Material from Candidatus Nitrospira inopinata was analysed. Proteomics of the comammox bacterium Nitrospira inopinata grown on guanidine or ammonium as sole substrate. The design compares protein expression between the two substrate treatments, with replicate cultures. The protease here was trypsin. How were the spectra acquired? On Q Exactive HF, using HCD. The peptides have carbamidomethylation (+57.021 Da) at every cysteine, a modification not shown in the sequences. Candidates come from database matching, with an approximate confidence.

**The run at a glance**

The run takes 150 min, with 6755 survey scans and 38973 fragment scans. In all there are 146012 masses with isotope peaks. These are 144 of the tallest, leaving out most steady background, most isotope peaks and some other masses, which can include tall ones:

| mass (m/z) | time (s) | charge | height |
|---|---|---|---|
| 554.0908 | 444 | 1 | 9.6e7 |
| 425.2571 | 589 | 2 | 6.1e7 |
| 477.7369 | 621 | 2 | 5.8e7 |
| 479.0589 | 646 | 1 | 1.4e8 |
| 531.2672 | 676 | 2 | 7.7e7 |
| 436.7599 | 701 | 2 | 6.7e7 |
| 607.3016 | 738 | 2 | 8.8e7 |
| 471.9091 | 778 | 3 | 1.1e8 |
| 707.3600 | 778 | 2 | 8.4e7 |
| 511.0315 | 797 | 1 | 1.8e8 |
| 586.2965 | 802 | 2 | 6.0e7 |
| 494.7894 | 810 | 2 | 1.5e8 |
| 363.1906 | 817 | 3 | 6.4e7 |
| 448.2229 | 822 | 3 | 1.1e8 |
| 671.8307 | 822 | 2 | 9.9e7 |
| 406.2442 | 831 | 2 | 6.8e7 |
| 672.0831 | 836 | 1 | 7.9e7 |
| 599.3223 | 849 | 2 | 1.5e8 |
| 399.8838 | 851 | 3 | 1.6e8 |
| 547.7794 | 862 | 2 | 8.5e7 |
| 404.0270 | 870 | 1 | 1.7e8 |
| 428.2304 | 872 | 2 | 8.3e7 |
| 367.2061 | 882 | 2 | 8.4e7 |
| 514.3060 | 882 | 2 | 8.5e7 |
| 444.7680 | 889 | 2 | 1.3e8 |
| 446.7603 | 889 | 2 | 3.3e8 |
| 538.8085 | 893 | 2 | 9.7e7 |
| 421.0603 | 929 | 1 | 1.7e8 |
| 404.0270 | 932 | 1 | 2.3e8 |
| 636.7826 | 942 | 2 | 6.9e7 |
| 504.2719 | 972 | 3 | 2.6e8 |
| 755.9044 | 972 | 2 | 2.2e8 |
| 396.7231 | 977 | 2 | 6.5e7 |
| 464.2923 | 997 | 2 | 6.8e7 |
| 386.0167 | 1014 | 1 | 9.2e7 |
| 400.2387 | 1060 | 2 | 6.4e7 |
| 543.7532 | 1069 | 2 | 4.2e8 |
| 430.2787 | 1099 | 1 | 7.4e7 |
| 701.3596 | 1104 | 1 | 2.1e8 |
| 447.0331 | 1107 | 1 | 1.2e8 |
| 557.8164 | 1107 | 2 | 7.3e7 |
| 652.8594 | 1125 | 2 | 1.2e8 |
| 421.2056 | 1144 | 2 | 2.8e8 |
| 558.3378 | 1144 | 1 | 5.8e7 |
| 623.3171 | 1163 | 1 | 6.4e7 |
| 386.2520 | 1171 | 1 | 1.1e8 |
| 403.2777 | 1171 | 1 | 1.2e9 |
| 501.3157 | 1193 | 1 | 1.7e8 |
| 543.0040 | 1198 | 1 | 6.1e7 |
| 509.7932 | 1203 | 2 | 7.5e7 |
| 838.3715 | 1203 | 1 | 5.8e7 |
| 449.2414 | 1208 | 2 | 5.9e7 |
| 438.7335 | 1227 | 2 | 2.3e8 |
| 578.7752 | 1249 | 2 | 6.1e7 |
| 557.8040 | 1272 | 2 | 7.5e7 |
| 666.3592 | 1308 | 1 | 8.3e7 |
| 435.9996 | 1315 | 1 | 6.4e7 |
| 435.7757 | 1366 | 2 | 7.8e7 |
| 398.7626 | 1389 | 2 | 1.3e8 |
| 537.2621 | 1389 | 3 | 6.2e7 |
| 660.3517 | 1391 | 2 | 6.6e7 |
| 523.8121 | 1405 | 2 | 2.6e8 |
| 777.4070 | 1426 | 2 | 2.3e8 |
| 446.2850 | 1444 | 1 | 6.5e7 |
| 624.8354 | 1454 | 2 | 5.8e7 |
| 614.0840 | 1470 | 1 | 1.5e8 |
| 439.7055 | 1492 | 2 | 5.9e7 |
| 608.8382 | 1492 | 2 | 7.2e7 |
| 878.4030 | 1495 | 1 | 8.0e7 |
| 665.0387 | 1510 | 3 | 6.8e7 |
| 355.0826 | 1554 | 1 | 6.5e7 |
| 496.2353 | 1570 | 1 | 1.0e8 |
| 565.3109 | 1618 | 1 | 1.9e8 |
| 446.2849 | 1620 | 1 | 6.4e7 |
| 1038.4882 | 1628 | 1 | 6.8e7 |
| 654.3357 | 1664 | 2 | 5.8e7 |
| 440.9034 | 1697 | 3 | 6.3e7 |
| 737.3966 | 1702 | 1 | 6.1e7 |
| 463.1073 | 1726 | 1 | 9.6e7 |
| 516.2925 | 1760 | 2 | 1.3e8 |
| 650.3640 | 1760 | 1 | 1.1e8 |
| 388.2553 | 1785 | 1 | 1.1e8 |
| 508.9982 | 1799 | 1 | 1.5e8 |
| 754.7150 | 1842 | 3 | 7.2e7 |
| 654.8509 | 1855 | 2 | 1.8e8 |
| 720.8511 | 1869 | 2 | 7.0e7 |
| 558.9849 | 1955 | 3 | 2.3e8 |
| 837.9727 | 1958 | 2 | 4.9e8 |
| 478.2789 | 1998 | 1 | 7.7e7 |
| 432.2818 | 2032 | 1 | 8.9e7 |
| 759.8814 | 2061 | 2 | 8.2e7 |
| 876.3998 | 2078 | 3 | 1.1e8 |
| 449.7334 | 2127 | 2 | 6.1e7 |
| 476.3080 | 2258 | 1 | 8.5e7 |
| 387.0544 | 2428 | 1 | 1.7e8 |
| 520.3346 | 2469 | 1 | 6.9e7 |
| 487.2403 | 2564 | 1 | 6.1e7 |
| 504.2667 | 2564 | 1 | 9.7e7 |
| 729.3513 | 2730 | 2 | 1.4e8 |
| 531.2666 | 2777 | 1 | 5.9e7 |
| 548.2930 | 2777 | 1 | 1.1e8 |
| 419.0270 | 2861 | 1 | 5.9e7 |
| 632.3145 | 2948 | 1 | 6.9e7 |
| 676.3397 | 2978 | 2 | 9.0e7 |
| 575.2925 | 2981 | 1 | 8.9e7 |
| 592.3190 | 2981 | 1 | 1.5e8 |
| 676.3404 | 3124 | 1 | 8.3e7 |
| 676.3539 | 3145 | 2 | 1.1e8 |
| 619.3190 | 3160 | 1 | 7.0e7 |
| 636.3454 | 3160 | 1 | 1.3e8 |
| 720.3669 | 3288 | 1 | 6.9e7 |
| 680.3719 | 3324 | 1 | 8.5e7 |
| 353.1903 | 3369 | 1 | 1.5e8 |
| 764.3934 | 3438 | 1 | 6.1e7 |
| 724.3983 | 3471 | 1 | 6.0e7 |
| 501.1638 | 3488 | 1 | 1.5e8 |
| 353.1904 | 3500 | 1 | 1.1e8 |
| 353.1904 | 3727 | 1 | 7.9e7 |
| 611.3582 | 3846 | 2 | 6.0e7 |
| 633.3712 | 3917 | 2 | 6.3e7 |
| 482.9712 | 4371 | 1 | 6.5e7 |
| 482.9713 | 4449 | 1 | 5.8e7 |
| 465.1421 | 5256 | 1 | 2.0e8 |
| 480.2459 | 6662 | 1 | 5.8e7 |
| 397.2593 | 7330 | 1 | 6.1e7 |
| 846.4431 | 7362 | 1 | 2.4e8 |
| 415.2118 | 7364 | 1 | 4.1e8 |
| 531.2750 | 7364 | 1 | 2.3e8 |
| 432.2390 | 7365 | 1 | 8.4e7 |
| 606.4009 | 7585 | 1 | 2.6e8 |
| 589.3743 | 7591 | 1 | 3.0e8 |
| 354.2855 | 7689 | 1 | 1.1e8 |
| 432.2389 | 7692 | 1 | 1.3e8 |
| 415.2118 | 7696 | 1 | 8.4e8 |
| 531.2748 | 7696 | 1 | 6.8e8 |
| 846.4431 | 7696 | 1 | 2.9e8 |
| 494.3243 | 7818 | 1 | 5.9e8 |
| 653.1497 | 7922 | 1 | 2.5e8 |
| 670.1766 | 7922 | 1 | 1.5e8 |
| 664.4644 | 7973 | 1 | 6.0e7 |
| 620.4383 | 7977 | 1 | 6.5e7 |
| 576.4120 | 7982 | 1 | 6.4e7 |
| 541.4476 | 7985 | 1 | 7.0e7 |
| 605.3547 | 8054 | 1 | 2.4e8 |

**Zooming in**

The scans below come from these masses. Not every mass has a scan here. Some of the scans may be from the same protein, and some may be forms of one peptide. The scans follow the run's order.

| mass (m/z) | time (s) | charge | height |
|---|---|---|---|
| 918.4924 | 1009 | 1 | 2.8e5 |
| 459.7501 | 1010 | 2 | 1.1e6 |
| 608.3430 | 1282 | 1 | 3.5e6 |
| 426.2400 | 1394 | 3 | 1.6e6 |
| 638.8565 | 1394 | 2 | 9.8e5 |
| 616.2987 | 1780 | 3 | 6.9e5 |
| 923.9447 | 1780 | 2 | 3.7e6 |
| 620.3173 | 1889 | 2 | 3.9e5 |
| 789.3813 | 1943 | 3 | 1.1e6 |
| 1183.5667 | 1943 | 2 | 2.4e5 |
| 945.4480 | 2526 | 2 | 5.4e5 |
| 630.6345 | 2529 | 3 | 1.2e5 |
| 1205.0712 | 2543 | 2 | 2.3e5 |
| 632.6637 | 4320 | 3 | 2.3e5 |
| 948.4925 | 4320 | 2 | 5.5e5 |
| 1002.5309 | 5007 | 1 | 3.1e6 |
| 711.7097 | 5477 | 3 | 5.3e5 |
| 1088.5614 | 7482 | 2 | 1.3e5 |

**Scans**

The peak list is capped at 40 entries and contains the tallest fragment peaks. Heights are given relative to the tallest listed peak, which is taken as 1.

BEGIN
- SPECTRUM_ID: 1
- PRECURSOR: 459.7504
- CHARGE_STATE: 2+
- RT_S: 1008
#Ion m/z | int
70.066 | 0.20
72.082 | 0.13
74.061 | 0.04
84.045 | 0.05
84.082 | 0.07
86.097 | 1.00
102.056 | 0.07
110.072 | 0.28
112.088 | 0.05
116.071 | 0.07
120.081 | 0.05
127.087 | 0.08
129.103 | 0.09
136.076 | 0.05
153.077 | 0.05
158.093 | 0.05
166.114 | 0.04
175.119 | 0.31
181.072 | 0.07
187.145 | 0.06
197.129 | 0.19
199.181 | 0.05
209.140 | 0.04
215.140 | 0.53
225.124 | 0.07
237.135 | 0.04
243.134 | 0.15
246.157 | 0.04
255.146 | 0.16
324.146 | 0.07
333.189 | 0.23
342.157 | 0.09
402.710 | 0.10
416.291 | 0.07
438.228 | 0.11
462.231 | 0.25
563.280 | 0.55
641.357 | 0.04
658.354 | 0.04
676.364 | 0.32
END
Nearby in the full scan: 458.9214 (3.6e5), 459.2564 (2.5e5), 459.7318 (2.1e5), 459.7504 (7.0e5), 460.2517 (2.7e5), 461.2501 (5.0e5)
Fragment annotation:
| m/z | ion |
|---|---|
| 86.097 | immonium L/I |
| 563.280 | y5 |
| 215.140 | a2 |
| 676.364 | y6 |
| 175.119 | y1 |
| 462.231 | y4 |
| 333.189 | y3 |
| 243.134 | b2 |
| 225.124 | b2-H2O |
| 102.056 | a1 |
| 84.045 | immonium E-H2O |
| 112.088 | immonium R-NH3 |
| 158.093 | y1-NH3 |
| 246.157 | y2 |
| 74.061 | immonium T |
| 658.354 | y6-H2O |
Peptide: ELLTESAR (99%)
Protein: Uncharacterized protein (NITINOP_0518, A0A0S4KSW9, Candidatus Nitrospira)

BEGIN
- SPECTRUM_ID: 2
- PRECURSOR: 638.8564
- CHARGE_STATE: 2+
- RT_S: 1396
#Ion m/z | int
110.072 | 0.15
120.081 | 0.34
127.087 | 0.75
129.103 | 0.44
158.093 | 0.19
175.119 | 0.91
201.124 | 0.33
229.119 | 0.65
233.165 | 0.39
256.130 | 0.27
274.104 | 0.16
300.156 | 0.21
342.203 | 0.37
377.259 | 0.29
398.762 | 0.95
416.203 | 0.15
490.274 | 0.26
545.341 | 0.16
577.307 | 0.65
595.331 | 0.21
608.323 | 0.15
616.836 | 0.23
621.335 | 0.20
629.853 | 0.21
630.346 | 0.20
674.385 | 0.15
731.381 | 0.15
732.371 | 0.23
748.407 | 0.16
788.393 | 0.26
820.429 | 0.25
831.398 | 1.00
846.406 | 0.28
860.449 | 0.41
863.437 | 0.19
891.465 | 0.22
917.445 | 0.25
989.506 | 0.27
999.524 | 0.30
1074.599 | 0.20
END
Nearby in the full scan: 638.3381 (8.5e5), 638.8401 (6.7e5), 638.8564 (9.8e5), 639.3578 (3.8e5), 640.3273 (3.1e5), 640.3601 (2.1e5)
Fragment annotation:
| m/z | ion |
|---|---|
| 175.119 | y1 |
| 860.449 | y8 |
| 233.165 | a2 |
| 120.081 | immonium F |
| 999.524 | y9-NH3 |
| 989.506 | b9 |
| 732.371 | b6 |
| 629.853 | parent-H2O 2+ |
| 630.346 | parent-NH3 2+ |
| 158.093 | y1-NH3 |
| 545.341 | y5 |
| 674.385 | y6 |
Peptide: FIRGEEISGLR (99%)
Protein: Putative Type IV pilus assembly protein PilY1 (NITINOP_1157, A0A0S4KUQ9, Candidatus Nitrospira)

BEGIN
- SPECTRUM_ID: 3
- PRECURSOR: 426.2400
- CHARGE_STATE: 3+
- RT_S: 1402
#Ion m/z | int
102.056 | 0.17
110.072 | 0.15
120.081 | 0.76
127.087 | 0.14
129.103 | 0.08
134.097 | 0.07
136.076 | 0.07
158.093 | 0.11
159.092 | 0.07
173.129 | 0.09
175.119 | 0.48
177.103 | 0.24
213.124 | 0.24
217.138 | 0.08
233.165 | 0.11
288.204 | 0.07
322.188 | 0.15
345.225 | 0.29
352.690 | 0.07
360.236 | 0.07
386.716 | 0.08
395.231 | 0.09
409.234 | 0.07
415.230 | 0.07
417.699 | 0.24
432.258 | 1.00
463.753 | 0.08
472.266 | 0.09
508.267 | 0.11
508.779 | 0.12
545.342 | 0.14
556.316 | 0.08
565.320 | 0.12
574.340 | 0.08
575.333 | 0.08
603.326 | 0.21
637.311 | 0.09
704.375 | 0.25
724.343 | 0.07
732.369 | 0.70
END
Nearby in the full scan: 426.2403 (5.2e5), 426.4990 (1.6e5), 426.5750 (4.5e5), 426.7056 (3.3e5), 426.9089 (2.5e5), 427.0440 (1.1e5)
The same neutral mass as scan 2, in a different charge state and at about the same time. Shared peaks include scan 2's b6, y1 and y5.
Fragment annotation:
| m/z | ion |
|---|---|
| 432.258 | y4 |
| 120.081 | immonium F |
| 732.369 | b6 |
| 175.119 | y1 |
| 345.225 | y3 |
| 704.375 | a6 |
| 603.326 | b5 |
| 102.056 | immonium E |
| 545.342 | y5 |
| 565.320 | y10 2+ |
| 508.779 | y9 2+ |
| 233.165 | a2 |
| 158.093 | y1-NH3 |
| 575.333 | a5 |
| 556.316 | y10-H2O 2+ |
| 288.204 | y2 |
| 415.230 | y4-NH3 |
Peptide: FIRGEEISGLR (99%)
Protein: Putative Type IV pilus assembly protein PilY1 (NITINOP_1157, A0A0S4KUQ9, Candidatus Nitrospira)

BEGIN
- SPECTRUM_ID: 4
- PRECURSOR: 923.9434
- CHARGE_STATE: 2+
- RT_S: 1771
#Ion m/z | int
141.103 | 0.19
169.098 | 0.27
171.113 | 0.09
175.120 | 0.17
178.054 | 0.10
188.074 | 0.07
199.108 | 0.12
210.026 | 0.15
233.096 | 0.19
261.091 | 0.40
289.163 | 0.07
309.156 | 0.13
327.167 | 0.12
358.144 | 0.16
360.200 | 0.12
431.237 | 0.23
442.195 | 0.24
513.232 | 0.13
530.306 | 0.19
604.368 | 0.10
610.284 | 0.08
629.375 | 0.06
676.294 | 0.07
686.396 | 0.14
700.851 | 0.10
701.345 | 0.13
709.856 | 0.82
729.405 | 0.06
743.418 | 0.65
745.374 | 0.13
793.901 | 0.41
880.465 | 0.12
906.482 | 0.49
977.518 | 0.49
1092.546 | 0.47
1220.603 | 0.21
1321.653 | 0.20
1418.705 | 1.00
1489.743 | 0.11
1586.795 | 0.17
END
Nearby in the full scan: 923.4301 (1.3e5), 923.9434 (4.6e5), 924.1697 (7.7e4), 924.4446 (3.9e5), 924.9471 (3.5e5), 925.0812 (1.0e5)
Fragment annotation:
| m/z | ion |
|---|---|
| 1418.705 | y14 |
| 709.856 | y14 2+ |
| 743.418 | y8 |
| 906.482 | y9 |
| 977.518 | y10 |
| 1092.546 | y11 |
| 793.901 | y16 2+ |
| 261.091 | b2 |
| 169.098 | internal PA |
| 442.195 | internal PTQD |
| 431.237 | y4 |
| 1220.603 | y12 |
| 1321.653 | y13 |
| 141.103 | internal PA-CO |
| 530.306 | y5 |
| 233.096 | a2 |
| 1586.795 | y16 |
| 175.120 | y1 |
| 358.144 | b3 |
| 686.396 | y7 |
| 745.374 | y15 2+ |
| 309.156 | internal PTQ-H2O |
| 513.232 | internal PTQDA |
| 701.345 | y14-NH3 2+ |
| 327.167 | internal PTQ |
| 360.200 | y3 |
| 199.108 | internal PT |
| 1489.743 | y15 |
| 700.851 | y14-H2O 2+ |
| 171.113 | internal VA |
| 610.284 | internal PAPTQD |
| 289.163 | y2 |
| 676.294 | internal PTQDAY |
| 629.375 | y6 |
Peptide: MEPAPTQDAYGGVVAANR (99%)
Protein: Putative ABC-type transport system, auxiliary component (NITINOP_0651, A0A0S4KR38, Candidatus Nitrospira)

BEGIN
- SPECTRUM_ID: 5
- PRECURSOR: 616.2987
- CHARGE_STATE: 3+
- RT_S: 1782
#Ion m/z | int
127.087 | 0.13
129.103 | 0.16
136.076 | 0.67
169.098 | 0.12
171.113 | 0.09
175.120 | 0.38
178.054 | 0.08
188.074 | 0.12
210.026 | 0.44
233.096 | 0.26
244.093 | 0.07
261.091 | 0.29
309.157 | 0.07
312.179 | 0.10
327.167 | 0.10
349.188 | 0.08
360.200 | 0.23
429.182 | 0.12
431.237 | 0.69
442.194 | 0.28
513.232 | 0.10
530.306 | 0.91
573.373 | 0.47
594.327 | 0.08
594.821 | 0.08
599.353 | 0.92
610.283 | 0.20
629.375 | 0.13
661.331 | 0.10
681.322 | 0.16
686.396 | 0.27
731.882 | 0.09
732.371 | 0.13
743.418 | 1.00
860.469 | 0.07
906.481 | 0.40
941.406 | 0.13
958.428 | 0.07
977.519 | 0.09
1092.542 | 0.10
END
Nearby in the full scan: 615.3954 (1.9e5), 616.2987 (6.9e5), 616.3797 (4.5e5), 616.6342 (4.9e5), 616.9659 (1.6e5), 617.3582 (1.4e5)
The same neutral mass as scan 4, in a different charge state and at about the same time. Recurring here: that scan's y4, y5, y6, y7, y8, y9, y10 and y11.
Fragment annotation:
| m/z | ion |
|---|---|
| 743.418 | y8 |
| 530.306 | y5 |
| 431.237 | y4 |
| 136.076 | immonium Y |
| 906.481 | y9 |
| 175.120 | y1 |
| 261.091 | b2 |
| 442.194 | internal PTQD |
| 686.396 | y7 |
| 233.096 | a2 |
| 360.200 | y3 |
| 610.283 | internal PAPTQD |
| 941.406 | b9 |
| 629.375 | y6 |
| 429.182 | b4 |
| 169.098 | internal PA |
| 1092.542 | y11 |
| 661.331 | y13 2+ |
| 327.167 | internal PTQ |
| 513.232 | internal PTQDA |
| 171.113 | internal VA |
| 977.519 | y10 |
| 244.093 | internal QD |
| 309.157 | internal PTQ-H2O |
Peptide: MEPAPTQDAYGGVVAANR (99%)
Protein: Putative ABC-type transport system, auxiliary component (NITINOP_0651, A0A0S4KR38, Candidatus Nitrospira)

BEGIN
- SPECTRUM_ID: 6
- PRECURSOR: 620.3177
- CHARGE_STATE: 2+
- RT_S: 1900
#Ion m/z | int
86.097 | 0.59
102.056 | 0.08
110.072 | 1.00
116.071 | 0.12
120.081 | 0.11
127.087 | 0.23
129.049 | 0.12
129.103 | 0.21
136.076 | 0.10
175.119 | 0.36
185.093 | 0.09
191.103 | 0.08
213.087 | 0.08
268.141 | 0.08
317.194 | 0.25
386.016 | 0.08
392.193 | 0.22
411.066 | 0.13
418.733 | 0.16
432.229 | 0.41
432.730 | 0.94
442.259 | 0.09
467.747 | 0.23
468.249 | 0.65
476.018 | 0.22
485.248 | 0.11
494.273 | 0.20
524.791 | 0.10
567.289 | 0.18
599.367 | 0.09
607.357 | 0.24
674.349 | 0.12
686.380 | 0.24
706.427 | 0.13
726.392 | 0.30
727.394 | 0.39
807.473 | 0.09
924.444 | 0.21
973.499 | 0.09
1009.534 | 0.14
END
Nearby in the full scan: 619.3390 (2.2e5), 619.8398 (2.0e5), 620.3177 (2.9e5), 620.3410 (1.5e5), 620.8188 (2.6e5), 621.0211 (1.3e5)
Fragment annotation:
| m/z | ion |
|---|---|
| 86.097 | immonium L/I |
| 175.119 | y1 |
| 607.357 | y5 |
| 494.273 | y4 |
| 1009.534 | y9 |
| 706.427 | y6 |
| 120.081 | immonium F |
| 807.473 | y7 |
| 102.056 | a1 |
| 213.087 | b2-H2O |
Peptide: ETSDTVLFATR (99%)
Protein: Uncharacterized protein (NITINOP_0518, A0A0S4KSW9, Candidatus Nitrospira)

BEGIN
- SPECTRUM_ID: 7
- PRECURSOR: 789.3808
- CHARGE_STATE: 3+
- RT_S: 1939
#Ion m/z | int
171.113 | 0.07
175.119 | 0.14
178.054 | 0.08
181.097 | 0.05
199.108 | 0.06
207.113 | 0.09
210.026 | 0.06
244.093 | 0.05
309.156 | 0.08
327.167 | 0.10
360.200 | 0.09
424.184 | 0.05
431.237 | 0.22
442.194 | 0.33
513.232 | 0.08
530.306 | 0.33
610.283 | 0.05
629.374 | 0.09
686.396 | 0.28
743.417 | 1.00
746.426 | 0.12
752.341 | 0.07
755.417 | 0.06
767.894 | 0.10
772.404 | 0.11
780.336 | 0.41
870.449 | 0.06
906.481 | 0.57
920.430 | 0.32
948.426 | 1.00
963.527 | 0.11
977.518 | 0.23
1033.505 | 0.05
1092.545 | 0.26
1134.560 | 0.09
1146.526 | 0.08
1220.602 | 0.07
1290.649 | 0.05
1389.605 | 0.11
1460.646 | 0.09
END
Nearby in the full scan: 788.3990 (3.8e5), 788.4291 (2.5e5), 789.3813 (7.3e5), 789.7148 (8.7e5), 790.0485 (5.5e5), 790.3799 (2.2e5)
Compared with scan 5, this peptide measures about 519.25 Da heavier. The peaks in common include scan 5's y4, y5, y6, y7, y8, y9, y10 and y11. Moved by the same mass: scan 5's b2 to 780.336 (b6 here), b4 to 948.426 (b8 here), b9 to 1460.646 (b13 here).
Fragment annotation:
| m/z | ion |
|---|---|
| 948.426 | b8 |
| 743.417 | y8 |
| 906.481 | y9 |
| 780.336 | b6 |
| 442.194 | internal PTQD |
| 530.306 | y5 |
| 920.430 | a8 |
| 686.396 | y7 |
| 1092.545 | y11 |
| 977.518 | y10 |
| 431.237 | y4 |
| 175.119 | y1 |
| 1389.605 | b12 |
| 327.167 | internal PTQ |
| 207.113 | a2 |
| 629.374 | y6 |
| 360.200 | y3 |
| 1460.646 | b13 |
| 513.232 | internal PTQDA |
| 1146.526 | b10 |
| 309.156 | internal PTQ-H2O |
| 752.341 | a6 |
| 1220.602 | y12 |
| 171.113 | internal VA |
| 199.108 | internal PT |
| 244.093 | internal QD |
| 181.097 | internal PT-H2O |
| 610.283 | internal PAPTQD |
Peptide: SFERMEPAPTQDAYGGVVAANR (99%)
Protein: Putative ABC-type transport system, auxiliary component (NITINOP_0651, A0A0S4KR38, Candidatus Nitrospira)

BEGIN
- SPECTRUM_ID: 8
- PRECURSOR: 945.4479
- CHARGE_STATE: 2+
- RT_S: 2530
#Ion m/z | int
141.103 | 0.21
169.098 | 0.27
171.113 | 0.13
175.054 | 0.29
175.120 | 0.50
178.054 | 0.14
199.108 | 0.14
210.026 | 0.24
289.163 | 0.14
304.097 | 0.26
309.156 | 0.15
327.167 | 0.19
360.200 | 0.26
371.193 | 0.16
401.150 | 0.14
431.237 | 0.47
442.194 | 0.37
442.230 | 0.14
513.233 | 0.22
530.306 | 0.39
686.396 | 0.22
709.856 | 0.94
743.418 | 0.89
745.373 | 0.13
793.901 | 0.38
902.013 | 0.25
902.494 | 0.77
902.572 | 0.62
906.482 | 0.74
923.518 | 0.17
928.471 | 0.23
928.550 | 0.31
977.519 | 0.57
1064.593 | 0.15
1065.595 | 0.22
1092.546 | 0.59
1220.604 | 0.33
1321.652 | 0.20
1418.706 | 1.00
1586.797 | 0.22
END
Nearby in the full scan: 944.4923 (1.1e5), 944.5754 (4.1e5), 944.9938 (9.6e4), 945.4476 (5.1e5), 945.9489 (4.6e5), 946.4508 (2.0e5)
Compared with scan 5, the neutral mass is about 43.01 Da heavier. Shared peaks include that scan's y3, y4, y5, y7, y8, y9, y10 and y11. Moved by the same mass: that scan's b2 to 304.097.
Fragment annotation:
| m/z | ion |
|---|---|
| 1418.706 | y14 |
| 709.856 | y14 2+ |
| 743.418 | y8 |
| 906.482 | y9 |
| 1092.546 | y11 |
| 977.519 | y10 |
| 175.120 | y1 |
| 431.237 | y4 |
| 530.306 | y5 |
| 793.901 | y16 2+ |
| 442.194 | internal PTQD |
| 1220.604 | y12 |
| 175.054 | b1 |
| 169.098 | internal PA |
| 304.097 | b2 |
| 360.200 | y3 |
| 686.396 | y7 |
| 513.233 | internal PTQDA |
| 1586.797 | y16 |
| 141.103 | internal PA-CO |
| 1321.652 | y13 |
| 327.167 | internal PTQ |
| 309.156 | internal PTQ-H2O |
| 401.150 | b3 |
| 289.163 | y2 |
| 199.108 | internal PT |
| 171.113 | internal VA |
| 745.373 | y15 2+ |
Peptide: [+43.0058]-MEPAPTQDAYGGVVAANR (85%); or anything else (15%)
Protein: Putative ABC-type transport system, auxiliary component (NITINOP_0651, A0A0S4KR38, Candidatus Nitrospira)

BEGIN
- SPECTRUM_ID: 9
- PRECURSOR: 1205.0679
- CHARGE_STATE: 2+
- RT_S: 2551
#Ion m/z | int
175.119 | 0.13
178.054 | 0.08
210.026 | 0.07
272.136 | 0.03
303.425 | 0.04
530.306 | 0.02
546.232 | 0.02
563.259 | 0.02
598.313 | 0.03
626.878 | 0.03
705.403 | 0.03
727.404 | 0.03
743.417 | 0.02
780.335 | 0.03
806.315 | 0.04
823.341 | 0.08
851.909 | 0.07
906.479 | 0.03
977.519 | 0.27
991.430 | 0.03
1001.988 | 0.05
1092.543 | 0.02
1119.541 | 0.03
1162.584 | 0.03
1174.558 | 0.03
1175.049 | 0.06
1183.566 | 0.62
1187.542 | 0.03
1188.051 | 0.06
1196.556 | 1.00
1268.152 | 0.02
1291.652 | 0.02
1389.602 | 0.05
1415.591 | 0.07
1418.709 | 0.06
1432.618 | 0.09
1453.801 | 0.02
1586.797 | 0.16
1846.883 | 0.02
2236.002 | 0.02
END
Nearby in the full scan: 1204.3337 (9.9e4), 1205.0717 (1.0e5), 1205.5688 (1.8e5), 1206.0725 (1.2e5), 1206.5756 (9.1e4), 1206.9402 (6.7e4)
Fragment annotation:
| m/z | ion |
|---|---|
| 1196.556 | parent-NH3 2+ |
| 977.519 | y10 |
| 1586.797 | y16 |
| 175.119 | y1 |
| 1432.618 | b12 |
| 823.341 | b6 |
| 1415.591 | b12-NH3 |
| 1418.709 | y14 |
| 1001.988 | y19 2+ |
| 806.315 | b6-NH3 |
| 991.430 | b8 |
| 272.136 | y2-NH3 |
| 906.479 | y9 |
| 743.417 | y8 |
| 563.259 | b4 |
| 546.232 | b4-NH3 |
| 1846.883 | y18 |
| 1092.543 | y11 |
| 530.306 | y5 |
Peptide: [+43.0058]-SFERMEPAPTQDAYGGVVAANR (40%); or anything else (60%)
Protein: Putative ABC-type transport system, auxiliary component (NITINOP_0651, A0A0S4KR38, Candidatus Nitrospira), if the peptide is right

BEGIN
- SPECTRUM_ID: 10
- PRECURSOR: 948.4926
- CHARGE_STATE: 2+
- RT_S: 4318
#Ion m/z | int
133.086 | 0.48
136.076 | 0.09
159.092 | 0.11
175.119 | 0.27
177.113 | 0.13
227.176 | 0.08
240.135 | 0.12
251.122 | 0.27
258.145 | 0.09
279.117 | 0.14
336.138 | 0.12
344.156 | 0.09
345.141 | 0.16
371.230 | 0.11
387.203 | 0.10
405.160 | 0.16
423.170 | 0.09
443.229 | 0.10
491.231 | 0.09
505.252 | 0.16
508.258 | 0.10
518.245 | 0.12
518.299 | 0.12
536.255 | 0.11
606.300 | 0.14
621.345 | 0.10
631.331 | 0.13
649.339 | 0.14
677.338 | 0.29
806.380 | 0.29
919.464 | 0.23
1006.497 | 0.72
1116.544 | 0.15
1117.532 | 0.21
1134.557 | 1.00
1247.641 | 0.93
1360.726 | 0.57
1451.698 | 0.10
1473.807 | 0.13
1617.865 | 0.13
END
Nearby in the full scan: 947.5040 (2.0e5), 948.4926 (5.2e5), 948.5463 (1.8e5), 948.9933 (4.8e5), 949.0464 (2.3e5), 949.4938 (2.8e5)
Fragment annotation:
| m/z | ion |
|---|---|
| 1134.557 | y10 |
| 1247.641 | y11 |
| 1006.497 | y9 |
| 1360.726 | y12 |
| 677.338 | y6 |
| 806.380 | y7 |
| 251.122 | a2 |
| 175.119 | y1 |
| 919.464 | y8 |
| 1117.532 | y10-NH3 |
| 505.252 | y4 |
| 405.160 | b4-H2O |
| 1116.544 | y10-H2O |
| 649.339 | b6 |
| 279.117 | b2 |
| 606.300 | y5 |
| 1617.865 | y15 |
| 1473.807 | y13 |
| 631.331 | b6-H2O |
| 240.135 | internal GSL-H2O |
| 518.245 | b5-H2O |
| 336.138 | b3 |
| 159.092 | immonium W |
| 536.255 | b5 |
| 371.230 | internal GSLL |
| 508.258 | a5 |
| 621.345 | a6 |
| 258.145 | internal GSL |
| 423.170 | b4 |
| 227.176 | internal LL |
Peptide: MFGSLLIQSLEATGSWR (99%)
Protein: Putative ABC-type transport system, auxiliary component (NITINOP_0651, A0A0S4KR38, Candidatus Nitrospira)

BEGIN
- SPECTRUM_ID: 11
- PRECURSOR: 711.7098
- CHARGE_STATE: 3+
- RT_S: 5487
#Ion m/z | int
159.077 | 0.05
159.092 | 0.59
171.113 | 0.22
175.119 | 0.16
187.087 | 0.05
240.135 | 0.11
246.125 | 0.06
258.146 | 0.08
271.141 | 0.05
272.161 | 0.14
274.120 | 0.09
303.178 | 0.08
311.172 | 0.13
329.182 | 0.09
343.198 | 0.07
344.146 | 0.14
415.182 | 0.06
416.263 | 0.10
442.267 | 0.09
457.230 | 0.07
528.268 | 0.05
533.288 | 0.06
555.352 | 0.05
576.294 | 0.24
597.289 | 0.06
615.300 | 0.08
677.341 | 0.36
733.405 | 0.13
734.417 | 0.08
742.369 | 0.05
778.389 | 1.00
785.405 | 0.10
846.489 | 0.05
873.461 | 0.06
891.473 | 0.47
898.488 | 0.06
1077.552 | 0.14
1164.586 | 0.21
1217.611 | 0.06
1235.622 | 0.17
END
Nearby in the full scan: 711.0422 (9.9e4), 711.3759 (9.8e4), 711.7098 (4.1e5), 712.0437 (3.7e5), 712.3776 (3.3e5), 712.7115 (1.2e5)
Fragment annotation:
| m/z | ion |
|---|---|
| 778.389 | y6 |
| 159.092 | immonium W |
| 891.473 | y7 |
| 677.341 | y5 |
| 576.294 | y4 |
| 171.113 | b2 |
| 1164.586 | y9 |
| 1235.622 | y10 |
| 175.119 | y1 |
| 344.146 | internal LDD |
| 1077.552 | y8 |
| 272.161 | internal SAL |
| 311.172 | b4-H2O |
| 240.135 | b3-H2O |
| 785.405 | b8 |
| 416.263 | y3 |
| 442.267 | b5 |
| 274.120 | internal SW |
| 329.182 | b4 |
| 303.178 | y2 |
| 258.146 | b3 |
| 457.230 | internal LLDD |
| 246.125 | internal SW-CO |
| 1217.611 | y10-H2O |
| 415.182 | internal DDIA |
| 898.488 | b9 |
| 873.461 | y7-H2O |
| 159.077 | internal SA |
| 555.352 | b6 |
Peptide: AVSALLDDIASWLTTCLQR (99%)
Protein: Putative ABC-type transport system, auxiliary component (NITINOP_0651, A0A0S4KR38, Candidatus Nitrospira)

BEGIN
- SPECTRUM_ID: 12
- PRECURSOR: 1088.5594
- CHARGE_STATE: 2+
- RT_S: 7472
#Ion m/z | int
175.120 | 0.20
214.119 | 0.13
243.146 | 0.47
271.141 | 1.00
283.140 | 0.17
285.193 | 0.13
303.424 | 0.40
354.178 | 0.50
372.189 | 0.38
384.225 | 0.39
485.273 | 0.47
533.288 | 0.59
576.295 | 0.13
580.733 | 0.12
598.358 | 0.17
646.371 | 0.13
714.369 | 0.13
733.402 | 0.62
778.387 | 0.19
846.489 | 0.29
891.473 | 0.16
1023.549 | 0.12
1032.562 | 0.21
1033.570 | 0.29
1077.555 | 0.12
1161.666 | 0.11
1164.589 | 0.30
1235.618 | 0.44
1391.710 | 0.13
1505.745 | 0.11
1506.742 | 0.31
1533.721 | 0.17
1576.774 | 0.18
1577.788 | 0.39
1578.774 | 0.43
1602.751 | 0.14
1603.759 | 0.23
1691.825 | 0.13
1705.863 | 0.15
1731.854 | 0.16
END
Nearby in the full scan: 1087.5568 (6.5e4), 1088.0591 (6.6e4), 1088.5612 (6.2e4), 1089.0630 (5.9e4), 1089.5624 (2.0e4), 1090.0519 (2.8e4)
Against scan 11, this peptide measures about 43.00 Da heavier. Recurring here: that scan's y1, y4, y6, y7, y8, y9 and y10. Shifted by that mass: scan 11's b4 to 372.189, b5 to 485.273, b6 to 598.358.
Fragment annotation:
| m/z | ion |
|---|---|
| 354.178 | b4-H2O |
| 485.273 | b5 |
| 1235.618 | y10 |
| 1578.774 | y13 |
| 372.189 | b4 |
| 1164.589 | y9 |
| 175.120 | y1 |
| 778.387 | y6 |
| 598.358 | b6 |
| 283.140 | b3-H2O |
| 891.473 | y7 |
| 576.295 | y4 |
| 214.119 | b2 |
| 1077.555 | y8 |
Peptide: [+43.0058]-AVSALLDDIASWLTTCLQR (85%); or anything else (15%)
Protein: Putative ABC-type transport system, auxiliary component (NITINOP_0651, A0A0S4KR38, Candidatus Nitrospira)

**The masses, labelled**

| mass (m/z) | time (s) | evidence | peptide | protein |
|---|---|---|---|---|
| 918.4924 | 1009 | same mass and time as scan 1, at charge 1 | ELLTESAR | Uncharacterized protein (A0A0S4KSW9) |
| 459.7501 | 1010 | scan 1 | ELLTESAR | Uncharacterized protein (A0A0S4KSW9) |
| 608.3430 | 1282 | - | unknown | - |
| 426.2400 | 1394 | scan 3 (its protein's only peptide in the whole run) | FIRGEEISGLR | Putative Type IV pilus assembly protein PilY1 (A0A0S4KUQ9) (rests on one peptide) |
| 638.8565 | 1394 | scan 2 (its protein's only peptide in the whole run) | FIRGEEISGLR | Putative Type IV pilus assembly protein PilY1 (A0A0S4KUQ9) (rests on one peptide) |
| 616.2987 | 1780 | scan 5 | MEPAPTQDAYGGVVAANR | Putative ABC-type transport system, auxiliary component (A0A0S4KR38) |
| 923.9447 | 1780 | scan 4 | MEPAPTQDAYGGVVAANR | Putative ABC-type transport system, auxiliary component (A0A0S4KR38) |
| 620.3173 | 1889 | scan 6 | ETSDTVLFATR | Uncharacterized protein (A0A0S4KSW9) |
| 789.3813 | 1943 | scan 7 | SFERMEPAPTQDAYGGVVAANR | Putative ABC-type transport system, auxiliary component (A0A0S4KR38) |
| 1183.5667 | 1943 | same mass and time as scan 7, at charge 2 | SFERMEPAPTQDAYGGVVAANR | Putative ABC-type transport system, auxiliary component (A0A0S4KR38) |
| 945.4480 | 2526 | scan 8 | [+43.0058]-MEPAPTQDAYGGVVAANR | Putative ABC-type transport system, auxiliary component (A0A0S4KR38) |
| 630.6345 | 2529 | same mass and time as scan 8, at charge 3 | [+43.0058]-MEPAPTQDAYGGVVAANR | Putative ABC-type transport system, auxiliary component (A0A0S4KR38) |
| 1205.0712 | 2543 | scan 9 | [+43.0058]-SFERMEPAPTQDAYGGVVAANR (only a guess) | Putative ABC-type transport system, auxiliary component (A0A0S4KR38), if the peptide is right |
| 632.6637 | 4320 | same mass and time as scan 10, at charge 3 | MFGSLLIQSLEATGSWR | Putative ABC-type transport system, auxiliary component (A0A0S4KR38) |
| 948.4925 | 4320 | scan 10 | MFGSLLIQSLEATGSWR | Putative ABC-type transport system, auxiliary component (A0A0S4KR38) |
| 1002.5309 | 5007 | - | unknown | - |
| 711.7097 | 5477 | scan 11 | AVSALLDDIASWLTTCLQR | Putative ABC-type transport system, auxiliary component (A0A0S4KR38) |
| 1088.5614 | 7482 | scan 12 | [+43.0058]-AVSALLDDIASWLTTCLQR | Putative ABC-type transport system, auxiliary component (A0A0S4KR38) |

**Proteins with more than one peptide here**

- Scans 1 and 6: 2 peptides of Uncharacterized protein (NITINOP_0518, A0A0S4KSW9, Candidatus Nitrospira). These scans cover residues 102-112 and 196-203 of its 250 residues.
- Scans 4, 5, 7, 8, 10, 11 and 12: 4 peptides of Putative ABC-type transport system, auxiliary component (NITINOP_0651, A0A0S4KR38, Candidatus Nitrospira). These scans cover residues 94-110 and 164-204 of its 210 residues. Scan 9 may belong here too.